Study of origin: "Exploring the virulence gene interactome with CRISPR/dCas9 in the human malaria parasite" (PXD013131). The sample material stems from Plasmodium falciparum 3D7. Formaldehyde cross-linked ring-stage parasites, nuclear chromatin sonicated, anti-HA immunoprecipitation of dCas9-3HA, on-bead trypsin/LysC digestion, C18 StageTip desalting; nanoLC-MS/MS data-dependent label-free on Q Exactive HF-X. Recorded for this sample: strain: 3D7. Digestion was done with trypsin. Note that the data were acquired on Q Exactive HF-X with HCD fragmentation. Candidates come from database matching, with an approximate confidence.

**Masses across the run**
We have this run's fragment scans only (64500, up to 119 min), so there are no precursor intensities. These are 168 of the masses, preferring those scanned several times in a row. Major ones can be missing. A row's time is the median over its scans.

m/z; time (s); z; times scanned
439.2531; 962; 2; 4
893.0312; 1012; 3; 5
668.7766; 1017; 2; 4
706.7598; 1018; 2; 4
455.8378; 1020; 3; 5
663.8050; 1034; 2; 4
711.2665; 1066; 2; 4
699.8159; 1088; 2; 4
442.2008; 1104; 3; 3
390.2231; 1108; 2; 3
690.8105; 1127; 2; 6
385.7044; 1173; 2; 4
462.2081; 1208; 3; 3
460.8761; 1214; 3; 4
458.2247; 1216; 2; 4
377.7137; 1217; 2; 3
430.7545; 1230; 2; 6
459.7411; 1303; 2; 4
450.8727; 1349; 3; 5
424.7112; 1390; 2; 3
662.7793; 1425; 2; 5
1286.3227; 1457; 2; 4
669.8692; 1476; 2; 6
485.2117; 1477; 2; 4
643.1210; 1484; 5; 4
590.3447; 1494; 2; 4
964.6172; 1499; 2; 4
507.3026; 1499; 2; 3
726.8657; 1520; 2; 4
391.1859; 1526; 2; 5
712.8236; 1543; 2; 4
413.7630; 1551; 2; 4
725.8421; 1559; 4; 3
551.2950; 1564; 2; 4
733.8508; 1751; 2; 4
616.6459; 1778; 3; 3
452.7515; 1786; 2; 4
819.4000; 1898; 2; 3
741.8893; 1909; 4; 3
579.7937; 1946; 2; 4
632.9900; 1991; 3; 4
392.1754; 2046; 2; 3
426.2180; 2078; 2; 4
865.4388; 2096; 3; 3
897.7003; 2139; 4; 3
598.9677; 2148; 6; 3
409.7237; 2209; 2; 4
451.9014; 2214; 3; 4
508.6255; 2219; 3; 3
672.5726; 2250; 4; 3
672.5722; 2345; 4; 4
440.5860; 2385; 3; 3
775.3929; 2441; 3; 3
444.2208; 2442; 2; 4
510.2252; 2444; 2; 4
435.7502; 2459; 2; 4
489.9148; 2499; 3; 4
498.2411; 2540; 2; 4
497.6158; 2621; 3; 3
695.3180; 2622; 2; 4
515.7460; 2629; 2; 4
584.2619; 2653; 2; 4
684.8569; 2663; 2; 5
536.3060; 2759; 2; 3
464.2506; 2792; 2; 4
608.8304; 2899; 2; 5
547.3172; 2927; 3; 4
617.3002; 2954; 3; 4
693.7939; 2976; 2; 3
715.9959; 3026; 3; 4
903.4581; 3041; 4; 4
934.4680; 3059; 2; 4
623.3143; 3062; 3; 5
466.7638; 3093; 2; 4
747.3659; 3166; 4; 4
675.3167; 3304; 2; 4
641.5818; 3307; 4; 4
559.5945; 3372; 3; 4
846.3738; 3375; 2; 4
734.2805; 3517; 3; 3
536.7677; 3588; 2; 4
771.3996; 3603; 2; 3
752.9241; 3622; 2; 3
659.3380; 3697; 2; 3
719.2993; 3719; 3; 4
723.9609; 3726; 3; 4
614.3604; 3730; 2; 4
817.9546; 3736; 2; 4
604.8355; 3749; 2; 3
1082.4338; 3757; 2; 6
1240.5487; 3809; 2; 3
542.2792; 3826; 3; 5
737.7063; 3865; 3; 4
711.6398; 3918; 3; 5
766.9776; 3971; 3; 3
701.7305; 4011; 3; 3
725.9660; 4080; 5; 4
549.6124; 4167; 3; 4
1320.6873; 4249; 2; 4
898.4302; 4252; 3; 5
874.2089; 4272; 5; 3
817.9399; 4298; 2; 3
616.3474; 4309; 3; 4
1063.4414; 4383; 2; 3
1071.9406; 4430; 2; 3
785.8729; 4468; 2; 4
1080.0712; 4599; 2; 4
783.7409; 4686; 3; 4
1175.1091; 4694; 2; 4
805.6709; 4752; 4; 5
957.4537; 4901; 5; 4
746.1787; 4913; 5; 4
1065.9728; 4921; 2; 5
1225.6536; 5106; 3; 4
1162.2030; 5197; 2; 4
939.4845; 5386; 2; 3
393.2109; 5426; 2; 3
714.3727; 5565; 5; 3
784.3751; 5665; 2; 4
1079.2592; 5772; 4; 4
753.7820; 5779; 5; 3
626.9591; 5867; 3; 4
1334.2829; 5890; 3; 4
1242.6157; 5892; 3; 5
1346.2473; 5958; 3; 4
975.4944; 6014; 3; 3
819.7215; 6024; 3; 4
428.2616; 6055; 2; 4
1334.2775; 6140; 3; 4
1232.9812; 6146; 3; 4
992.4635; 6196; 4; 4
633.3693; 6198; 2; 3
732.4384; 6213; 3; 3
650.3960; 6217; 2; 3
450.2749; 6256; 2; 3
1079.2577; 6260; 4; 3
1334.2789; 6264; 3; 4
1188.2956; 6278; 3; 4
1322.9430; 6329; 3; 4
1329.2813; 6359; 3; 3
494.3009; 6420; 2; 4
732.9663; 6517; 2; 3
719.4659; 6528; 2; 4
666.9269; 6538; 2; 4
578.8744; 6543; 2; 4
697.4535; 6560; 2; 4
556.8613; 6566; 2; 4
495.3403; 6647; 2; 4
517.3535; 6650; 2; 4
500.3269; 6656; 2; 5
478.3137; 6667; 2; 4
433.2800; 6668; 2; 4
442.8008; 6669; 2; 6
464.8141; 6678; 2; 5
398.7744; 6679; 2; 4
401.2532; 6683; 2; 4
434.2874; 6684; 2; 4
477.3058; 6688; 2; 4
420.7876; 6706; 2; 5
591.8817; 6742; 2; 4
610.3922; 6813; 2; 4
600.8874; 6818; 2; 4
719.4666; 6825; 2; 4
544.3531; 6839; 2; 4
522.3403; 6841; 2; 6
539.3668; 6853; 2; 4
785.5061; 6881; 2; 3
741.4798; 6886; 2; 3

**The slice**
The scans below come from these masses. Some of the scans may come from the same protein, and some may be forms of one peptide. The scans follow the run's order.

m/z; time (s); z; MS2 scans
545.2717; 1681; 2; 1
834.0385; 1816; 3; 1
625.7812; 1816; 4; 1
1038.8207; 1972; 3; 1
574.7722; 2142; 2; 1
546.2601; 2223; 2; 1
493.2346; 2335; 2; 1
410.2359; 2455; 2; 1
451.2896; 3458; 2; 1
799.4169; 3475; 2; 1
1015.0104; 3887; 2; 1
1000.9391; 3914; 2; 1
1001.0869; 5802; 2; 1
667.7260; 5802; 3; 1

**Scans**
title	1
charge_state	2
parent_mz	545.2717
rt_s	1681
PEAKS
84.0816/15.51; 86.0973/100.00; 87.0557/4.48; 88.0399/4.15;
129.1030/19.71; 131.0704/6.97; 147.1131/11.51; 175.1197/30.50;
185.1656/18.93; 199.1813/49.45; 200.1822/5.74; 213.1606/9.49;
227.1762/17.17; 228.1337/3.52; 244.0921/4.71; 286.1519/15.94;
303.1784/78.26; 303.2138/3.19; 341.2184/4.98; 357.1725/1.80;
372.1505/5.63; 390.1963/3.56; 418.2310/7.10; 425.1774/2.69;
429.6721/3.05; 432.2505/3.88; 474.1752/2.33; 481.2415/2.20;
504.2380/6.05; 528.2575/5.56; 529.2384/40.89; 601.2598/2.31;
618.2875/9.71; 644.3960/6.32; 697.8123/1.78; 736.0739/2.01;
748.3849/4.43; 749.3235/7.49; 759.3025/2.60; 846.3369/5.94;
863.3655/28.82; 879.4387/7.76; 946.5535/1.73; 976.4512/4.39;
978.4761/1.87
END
First choice: ILNMNNNEK (99%)
Ion assignments: y1 147.1131, y3 390.1963, y4 504.2380, y5 618.2875, y6 749.3235, y7 863.3655, y8 976.4512, b2 227.1762, b3 341.2184, y1-H2O 129.1030, y5-NH3 601.2598, y7-NH3 846.3369, a2 199.1813, int LN 228.1337, int NE 244.0921, int NMNN 474.1752, immonium K-NH3 84.0816, immonium L/I 86.0973, immonium N 87.0557, a2 M+1 200.1822

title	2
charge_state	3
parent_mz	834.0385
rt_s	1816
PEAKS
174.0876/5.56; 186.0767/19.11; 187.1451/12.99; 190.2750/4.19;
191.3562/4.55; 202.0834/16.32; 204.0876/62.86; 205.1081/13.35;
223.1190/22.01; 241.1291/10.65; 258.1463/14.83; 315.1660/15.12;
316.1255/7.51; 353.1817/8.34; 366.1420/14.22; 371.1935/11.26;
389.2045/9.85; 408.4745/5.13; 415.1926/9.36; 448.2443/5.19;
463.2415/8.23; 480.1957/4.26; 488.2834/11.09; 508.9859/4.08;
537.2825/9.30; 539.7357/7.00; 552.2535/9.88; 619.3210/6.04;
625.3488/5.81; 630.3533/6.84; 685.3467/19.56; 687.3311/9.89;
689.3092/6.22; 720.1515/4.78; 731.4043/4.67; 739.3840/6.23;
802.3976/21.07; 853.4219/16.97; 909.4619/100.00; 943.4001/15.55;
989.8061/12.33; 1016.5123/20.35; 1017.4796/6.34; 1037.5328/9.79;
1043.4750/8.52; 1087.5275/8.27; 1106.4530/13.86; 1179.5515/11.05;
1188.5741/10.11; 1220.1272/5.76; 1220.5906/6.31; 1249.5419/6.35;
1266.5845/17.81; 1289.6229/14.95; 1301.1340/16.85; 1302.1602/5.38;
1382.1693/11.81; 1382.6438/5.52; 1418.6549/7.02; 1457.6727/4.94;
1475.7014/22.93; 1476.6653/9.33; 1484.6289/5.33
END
First choice: NSNVHYNNYQSYYNNHNVQK (99%)
Ion assignments: y4 488.2834, y5 625.3488, y6 739.3840, y7 853.4219, y9 1179.5515, y10 1266.5845, y16++ 1043.4750, b2 202.0834, b3 316.1255, b4 415.1926, b5 552.2535, b8 943.4001, b9 1106.4530, b12 1484.6289, y2-NH3 258.1463, y10-NH3 1249.5419, y11-NH3++ 689.3092, a2 174.0876, int NNHN 480.1957

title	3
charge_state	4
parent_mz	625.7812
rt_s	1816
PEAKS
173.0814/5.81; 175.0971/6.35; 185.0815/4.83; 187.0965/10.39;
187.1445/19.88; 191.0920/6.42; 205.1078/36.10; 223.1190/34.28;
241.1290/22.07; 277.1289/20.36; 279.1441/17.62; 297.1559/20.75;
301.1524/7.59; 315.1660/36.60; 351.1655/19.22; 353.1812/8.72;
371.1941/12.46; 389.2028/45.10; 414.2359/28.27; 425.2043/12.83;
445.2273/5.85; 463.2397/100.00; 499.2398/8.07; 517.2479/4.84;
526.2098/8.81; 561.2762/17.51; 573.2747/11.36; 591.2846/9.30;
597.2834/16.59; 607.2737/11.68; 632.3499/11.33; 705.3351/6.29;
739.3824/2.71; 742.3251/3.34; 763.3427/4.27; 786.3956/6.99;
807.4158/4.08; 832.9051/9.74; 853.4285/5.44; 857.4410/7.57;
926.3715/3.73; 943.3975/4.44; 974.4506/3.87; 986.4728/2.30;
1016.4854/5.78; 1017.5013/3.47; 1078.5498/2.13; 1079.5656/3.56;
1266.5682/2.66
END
Same neutral mass as scan 2, in a different charge state and at about the same time. The peaks in common include that scan's b8, y6, y7 and y10.
First choice: NSNVHYNNYQSYYNNHNVQK (90%)
Ion assignments: y6 739.3824, y7 853.4285, y8 1016.4854, y10 1266.5682, b8 943.3975, b8-NH3 926.3715

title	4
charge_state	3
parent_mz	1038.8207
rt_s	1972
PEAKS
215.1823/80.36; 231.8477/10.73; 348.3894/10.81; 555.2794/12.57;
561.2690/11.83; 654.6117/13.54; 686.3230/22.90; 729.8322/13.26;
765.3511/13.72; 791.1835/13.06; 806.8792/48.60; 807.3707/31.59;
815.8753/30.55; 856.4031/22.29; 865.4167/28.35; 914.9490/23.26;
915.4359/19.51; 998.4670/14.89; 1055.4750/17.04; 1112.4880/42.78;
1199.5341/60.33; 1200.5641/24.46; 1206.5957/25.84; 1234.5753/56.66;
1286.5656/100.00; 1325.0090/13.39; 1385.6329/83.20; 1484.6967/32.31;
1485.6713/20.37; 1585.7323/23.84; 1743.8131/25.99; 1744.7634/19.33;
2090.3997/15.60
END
First choice: NSYNNRPSTSIHSATVVSSGGNNNTSSSFK (90%)
Ion assignments: y5 555.2794, y9 998.4670, y10 1055.4750, y11 1112.4880, y12 1199.5341, y13 1286.5656, y14 1385.6329, y15 1484.6967, y16 1585.7323, y18 1743.8131, b11 1234.5753, b12++ 686.3230, b13++ 729.8322, b14++ 765.3511, b15++ 815.8753, b16++ 865.4167, b17++ 914.9490, b15-H2O++ 806.8792, b15-NH3++ 807.3707, b16-H2O++ 856.4031

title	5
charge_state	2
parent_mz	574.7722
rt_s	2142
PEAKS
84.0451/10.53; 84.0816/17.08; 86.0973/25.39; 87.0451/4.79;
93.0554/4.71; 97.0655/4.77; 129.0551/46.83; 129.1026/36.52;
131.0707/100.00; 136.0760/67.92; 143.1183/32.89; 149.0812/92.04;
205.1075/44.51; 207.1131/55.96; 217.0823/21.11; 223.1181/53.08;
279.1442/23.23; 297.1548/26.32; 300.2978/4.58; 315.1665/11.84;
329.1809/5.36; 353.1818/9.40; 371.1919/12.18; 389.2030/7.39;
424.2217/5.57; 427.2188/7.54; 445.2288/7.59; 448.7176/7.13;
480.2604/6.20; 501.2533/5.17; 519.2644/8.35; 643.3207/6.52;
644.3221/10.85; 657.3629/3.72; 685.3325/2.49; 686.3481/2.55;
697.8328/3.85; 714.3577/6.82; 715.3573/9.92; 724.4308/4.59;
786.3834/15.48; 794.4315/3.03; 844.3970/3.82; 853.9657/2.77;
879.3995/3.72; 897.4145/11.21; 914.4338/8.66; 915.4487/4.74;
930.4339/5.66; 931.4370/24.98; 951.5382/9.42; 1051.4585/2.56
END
First choice: AYQTNFNYK (98%)
Ion assignments: y3 424.2217, y5 685.3325, y6 786.3834, y7 914.4338, y1-H2O 129.1026, y7-NH3 897.4145, y7-H2O++ 448.7176, a2 207.1131, immonium Q-NH3 84.0451, immonium K-NH3 84.0816, immonium Y 136.0760

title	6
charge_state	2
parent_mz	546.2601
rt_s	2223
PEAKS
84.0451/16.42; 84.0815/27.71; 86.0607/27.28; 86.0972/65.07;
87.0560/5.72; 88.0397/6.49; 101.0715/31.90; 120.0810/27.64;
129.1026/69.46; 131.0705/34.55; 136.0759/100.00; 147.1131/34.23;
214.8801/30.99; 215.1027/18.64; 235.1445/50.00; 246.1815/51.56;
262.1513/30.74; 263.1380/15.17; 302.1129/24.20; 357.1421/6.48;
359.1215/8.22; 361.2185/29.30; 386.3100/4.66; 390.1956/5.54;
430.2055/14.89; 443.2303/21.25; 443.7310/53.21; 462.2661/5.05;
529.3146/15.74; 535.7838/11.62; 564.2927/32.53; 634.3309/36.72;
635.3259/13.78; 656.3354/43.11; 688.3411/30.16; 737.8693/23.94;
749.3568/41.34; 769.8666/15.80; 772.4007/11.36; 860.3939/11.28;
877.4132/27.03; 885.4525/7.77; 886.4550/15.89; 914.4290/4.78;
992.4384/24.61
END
First choice: VDQDSWVSR (99%)
Ion assignments: y2 262.1513, y3 361.2185, y5 634.3309, y6 749.3568, y7 877.4132, y8 992.4384, b2 215.1027, y7-NH3 860.3939, y7-H2O++ 430.2055, immonium Q-NH3 84.0451, immonium D 88.0397, immonium Q 101.0715

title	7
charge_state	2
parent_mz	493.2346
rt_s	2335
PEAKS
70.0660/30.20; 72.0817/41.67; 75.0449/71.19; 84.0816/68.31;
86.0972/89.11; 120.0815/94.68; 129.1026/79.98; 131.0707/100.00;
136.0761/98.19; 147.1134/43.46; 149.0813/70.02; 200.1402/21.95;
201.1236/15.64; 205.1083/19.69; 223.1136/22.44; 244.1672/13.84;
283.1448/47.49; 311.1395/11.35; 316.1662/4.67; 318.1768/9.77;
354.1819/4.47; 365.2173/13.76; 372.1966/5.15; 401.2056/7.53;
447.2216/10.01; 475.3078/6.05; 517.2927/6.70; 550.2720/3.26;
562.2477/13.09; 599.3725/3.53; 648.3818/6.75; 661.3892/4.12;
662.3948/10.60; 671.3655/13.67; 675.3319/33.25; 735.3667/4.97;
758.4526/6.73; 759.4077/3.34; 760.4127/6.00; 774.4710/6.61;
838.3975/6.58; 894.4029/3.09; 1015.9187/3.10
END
First choice: FYLDENGK (99%)
Ion assignments: y1 147.1134, y3 318.1768, y4 447.2216, y5 562.2477, y6 675.3319, y7 838.3975, b2 311.1395, y1-H2O 129.1026, a2 283.1448, immonium K-NH3 84.0816, immonium L/I 86.0972, immonium F 120.0815, immonium Y 136.0761

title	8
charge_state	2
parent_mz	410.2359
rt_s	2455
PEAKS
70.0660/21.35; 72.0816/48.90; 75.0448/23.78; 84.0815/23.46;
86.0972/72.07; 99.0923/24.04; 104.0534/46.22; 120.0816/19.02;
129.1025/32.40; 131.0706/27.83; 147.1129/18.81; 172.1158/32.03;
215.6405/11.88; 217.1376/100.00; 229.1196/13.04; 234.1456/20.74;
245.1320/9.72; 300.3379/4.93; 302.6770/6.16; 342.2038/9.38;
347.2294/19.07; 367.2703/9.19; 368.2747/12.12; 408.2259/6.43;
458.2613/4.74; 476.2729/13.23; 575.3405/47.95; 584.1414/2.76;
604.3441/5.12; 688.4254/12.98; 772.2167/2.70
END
First choice: MIVELSK (99%)
Ion assignments: y1 147.1129, y2 234.1456, y3 347.2294, y4 476.2729, y5 575.3405, y6 688.4254, b2 245.1320, y1-H2O 129.1025, y4-H2O 458.2613, a2 217.1376, int VE 229.1196, int IVE 342.2038, immonium V 72.0816, immonium K-NH3 84.0815, immonium L/I 86.0972, immonium M 104.0534

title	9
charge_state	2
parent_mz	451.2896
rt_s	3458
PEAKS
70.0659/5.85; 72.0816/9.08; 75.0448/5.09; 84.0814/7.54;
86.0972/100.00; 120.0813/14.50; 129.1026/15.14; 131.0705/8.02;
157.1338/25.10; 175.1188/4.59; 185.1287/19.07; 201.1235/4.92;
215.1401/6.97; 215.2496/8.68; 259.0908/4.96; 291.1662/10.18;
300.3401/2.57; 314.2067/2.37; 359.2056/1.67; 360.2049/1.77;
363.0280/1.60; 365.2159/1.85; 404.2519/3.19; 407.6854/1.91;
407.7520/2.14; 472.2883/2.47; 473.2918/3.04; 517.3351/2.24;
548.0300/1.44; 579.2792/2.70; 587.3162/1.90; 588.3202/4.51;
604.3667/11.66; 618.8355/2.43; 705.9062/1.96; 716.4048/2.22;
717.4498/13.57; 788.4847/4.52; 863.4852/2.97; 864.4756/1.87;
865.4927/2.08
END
First choice: LALSLISGK (99%)
Ion assignments: y3 291.1662, y4 404.2519, y5 517.3351, y6 604.3667, y7 717.4498, y8 788.4847, b2 185.1287, y1-H2O 129.1026, a2 157.1338, int LS 201.1235, int LSL 314.2067, immonium K-NH3 84.0814, immonium L/I 86.0972

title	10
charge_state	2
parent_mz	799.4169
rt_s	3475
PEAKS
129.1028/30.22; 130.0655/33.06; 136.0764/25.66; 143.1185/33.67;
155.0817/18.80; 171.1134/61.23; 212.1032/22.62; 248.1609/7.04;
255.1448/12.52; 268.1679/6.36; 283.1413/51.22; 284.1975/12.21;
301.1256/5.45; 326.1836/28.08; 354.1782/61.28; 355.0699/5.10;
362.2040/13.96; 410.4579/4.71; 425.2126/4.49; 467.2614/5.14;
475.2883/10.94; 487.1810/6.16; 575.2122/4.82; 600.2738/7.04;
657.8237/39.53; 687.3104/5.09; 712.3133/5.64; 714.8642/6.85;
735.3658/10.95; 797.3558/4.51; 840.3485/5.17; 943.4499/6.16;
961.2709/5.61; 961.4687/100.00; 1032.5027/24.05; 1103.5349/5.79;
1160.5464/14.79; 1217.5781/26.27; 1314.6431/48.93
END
First choice: AVLPGGAAPEMELSQK (99%)
Ion assignments: y3 362.2040, y4 475.2883, y6 735.3658, y8 961.4687, y9 1032.5027, y10 1103.5349, y12 1217.5781, y13 1314.6431, y13++ 657.8237, b2 171.1134, b3 284.1975, y1-H2O 129.1028, y8-H2O 943.4499, a2 143.1185, int PG 155.0817, int PGG 212.1032, int LPG 268.1679, int PGGA 283.1413, int PGGAA 354.1782, int PEMEL 600.2738

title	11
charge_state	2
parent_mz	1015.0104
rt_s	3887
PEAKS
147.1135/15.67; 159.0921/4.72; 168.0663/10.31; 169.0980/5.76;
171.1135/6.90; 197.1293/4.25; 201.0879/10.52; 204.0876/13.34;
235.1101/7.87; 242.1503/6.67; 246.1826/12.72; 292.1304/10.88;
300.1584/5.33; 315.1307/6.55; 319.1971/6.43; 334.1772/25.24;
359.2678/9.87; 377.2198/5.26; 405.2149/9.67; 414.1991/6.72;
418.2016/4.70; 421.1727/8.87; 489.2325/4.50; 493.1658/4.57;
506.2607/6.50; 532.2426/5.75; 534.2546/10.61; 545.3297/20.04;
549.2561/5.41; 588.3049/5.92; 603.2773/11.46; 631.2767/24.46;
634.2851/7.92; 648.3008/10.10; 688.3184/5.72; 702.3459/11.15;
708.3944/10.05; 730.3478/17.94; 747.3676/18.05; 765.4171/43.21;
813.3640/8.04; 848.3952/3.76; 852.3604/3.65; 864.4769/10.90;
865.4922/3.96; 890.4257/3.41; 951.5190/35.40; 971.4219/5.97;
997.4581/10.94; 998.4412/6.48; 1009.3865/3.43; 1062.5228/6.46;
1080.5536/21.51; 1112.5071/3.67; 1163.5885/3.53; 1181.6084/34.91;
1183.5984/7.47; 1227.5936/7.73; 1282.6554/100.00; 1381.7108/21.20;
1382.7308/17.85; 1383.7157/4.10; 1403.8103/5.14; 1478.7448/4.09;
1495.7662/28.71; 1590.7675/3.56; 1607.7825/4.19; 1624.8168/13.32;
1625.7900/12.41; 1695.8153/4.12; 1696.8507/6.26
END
First choice: LGYAENVTTESVGYGEIVK (99%)
Ion assignments: y1 147.1135, y2 246.1826, y3 359.2678, y5 545.3297, y6 708.3944, y7 765.4171, y8 864.4769, y9 951.5190, y10 1080.5536, y11 1181.6084, y12 1282.6554, y13 1381.7108, y14 1495.7662, y15 1624.8168, b2 171.1135, b3 334.1772, b4 405.2149, b5 534.2546, b6 648.3008, b7 747.3676, y11-H2O 1163.5885, y14-NH3 1478.7448, y15-NH3 1607.7825, b6-NH3 631.2767, b7-NH3 730.3478, a4 377.2198, a5 506.2607, int AE 201.0879, int YA 235.1101, int GYA 292.1304, int GEI 300.1584, int AEN 315.1307, int AENV 414.1991, int GYAE 421.1727

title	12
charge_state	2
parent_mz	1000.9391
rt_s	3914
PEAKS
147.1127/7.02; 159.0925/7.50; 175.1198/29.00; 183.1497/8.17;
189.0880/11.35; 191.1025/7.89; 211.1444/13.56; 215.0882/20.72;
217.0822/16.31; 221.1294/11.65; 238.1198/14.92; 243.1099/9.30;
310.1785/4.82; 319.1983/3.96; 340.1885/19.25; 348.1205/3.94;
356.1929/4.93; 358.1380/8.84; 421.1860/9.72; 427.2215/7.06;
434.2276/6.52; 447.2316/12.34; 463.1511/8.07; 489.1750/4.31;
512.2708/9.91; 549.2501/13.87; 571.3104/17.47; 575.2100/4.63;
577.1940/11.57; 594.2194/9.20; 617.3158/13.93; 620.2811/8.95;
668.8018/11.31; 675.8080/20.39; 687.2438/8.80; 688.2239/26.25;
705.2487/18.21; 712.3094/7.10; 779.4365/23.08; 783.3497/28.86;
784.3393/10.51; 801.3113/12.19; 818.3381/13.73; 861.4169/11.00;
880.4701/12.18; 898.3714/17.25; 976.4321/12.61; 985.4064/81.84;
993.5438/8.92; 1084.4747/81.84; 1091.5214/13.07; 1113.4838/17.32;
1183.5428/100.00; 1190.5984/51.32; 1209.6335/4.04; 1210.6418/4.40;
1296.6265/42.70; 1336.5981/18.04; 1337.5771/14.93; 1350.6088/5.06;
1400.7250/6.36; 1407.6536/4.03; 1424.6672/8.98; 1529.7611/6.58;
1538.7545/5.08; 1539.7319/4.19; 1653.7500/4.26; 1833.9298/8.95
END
First choice: TDMDNTVVVKD[Dehydrated]YNSM[Oxidation]DR (20%); else TDMDNT[Dehydrated]VVVKDYNSM[Oxidation]DR (10%)
Ion assignments under the best match: y1 175.1198, y6 801.3113, y12 1424.6672, y13 1538.7545, y14 1653.7500, b2 217.0822, b3 348.1205, b4 463.1511, b5 577.1940, y12-NH3 1407.6536, b11-NH3 1183.5428, a2 189.0880

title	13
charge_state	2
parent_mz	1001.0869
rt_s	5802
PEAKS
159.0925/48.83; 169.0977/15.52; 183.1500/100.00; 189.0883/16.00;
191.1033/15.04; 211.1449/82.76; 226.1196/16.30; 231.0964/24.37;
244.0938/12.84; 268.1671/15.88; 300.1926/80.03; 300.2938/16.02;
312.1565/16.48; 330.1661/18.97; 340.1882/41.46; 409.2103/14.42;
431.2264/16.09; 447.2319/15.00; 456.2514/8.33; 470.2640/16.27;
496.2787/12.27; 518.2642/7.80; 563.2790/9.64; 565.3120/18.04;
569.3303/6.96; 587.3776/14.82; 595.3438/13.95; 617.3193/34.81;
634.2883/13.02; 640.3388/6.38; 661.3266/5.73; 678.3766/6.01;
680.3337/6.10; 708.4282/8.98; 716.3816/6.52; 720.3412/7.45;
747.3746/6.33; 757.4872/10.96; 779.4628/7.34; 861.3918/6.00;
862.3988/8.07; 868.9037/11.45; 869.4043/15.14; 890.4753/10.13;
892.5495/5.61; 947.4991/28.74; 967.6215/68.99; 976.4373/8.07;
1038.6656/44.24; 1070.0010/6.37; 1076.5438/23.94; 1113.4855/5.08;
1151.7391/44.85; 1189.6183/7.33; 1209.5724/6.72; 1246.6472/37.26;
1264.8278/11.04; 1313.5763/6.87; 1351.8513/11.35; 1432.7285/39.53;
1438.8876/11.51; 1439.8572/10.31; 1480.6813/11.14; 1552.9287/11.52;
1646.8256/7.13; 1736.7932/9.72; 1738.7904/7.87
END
First choice: VVSYNSSLLAPIAVDVILK (99%)
Ion assignments: y5 587.3776, y7 757.4872, y9 967.6215, y10 1038.6656, y11 1151.7391, y12 1264.8278, y13 1351.8513, y14 1438.8876, y15 1552.9287, b5 563.2790, b3-H2O 268.1671, b4-H2O 431.2264, int PIAVD 496.2787, int PIAVDV 595.3438

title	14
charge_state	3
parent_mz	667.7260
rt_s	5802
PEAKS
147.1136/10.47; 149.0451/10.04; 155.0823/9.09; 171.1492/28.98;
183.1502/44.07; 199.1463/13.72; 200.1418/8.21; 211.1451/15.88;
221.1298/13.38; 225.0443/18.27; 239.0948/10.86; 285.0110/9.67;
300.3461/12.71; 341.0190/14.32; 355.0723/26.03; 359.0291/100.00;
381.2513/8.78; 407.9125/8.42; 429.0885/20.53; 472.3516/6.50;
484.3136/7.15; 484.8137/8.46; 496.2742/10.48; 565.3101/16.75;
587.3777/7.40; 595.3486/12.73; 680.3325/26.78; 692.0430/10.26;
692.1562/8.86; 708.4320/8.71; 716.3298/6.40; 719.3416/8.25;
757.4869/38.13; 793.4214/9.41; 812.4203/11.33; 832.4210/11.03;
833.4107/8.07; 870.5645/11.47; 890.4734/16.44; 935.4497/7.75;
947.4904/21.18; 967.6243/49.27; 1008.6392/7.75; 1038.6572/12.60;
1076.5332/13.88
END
Same neutral mass as scan 13, in a different charge state and at about the same time. Recurring here: that scan's y5, y7, y9 and y10.
First choice: VVSYNSSLLAPIAVDVILK (90%)
Ion assignments: y1 147.1136, y4 472.3516, y5 587.3777, y7 757.4869, y8 870.5645, y9 967.6243, y9++ 484.3136, y10 1038.6572, b2 199.1463, b7-H2O 719.3416, b8-H2O 832.4210, b8-NH3 833.4107, a2 171.1492, int PIAV 381.2513, int PIAVDV 595.3486, y9++ M+1 484.8137

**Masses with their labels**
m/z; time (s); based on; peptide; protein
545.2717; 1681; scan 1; ILNMNNNEK; NTF2 domain-containing protein (Q8ILL5)
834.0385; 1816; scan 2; NSNVHYNNYQSYYNNHNVQK; NTF2 domain-containing protein (Q8ILL5)
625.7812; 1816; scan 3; NSNVHYNNYQSYYNNHNVQK; NTF2 domain-containing protein (Q8ILL5)
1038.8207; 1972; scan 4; NSYNNRPSTSIHSATVVSSGGNNNTSSSFK; NTF2 domain-containing protein (Q8ILL5)
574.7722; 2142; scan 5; AYQTNFNYK; NTF2 domain-containing protein (Q8ILL5)
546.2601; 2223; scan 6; VDQDSWVSR; NTF2 domain-containing protein (Q8ILL5)
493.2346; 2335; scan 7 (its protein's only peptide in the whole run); FYLDENGK; Nucleolar protein 10 (C6S3I4) (rests on one peptide)
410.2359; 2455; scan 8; MIVELSK; T-complex protein 1 subunit delta (C0H5I7)
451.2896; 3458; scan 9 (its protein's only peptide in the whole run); LALSLISGK; RNA 3'-terminal phosphate cyclase-like protein, putative (Q8I717) (rests on one peptide)
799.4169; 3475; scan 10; AVLPGGAAPEMELSQK; T-complex protein 1 subunit delta (C0H5I7)
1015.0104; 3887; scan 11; LGYAENVTTESVGYGEIVK; T-complex protein 1 subunit delta (C0H5I7)
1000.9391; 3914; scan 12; TDMDNTVVVKD[Dehydrated]YNSM[Oxidation]DR (only a guess); T-complex protein 1 subunit delta (C0H5I7), if the peptide is right
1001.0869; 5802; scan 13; VVSYNSSLLAPIAVDVILK; T-complex protein 1 subunit delta (C0H5I7)
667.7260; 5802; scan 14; VVSYNSSLLAPIAVDVILK; T-complex protein 1 subunit delta (C0H5I7)

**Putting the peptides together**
- Scans 1, 2, 3, 4, 5 and 6: 5 peptides of NTF2 domain-containing protein (PF3D7_1423700, Q8ILL5). These scans cover residues 331-350, 1203-1211, 1263-1271, 1414-1422 and 1520-1549 of its 1558 residues.
- Scans 8, 10, 11, 13 and 14: 4 peptides of T-complex protein 1 subunit delta (PF3D7_1357800, C0H5I7). These scans cover residues 79-85, 164-182, 348-366 and 410-425 of its 529 residues. Scan 12 may belong here too.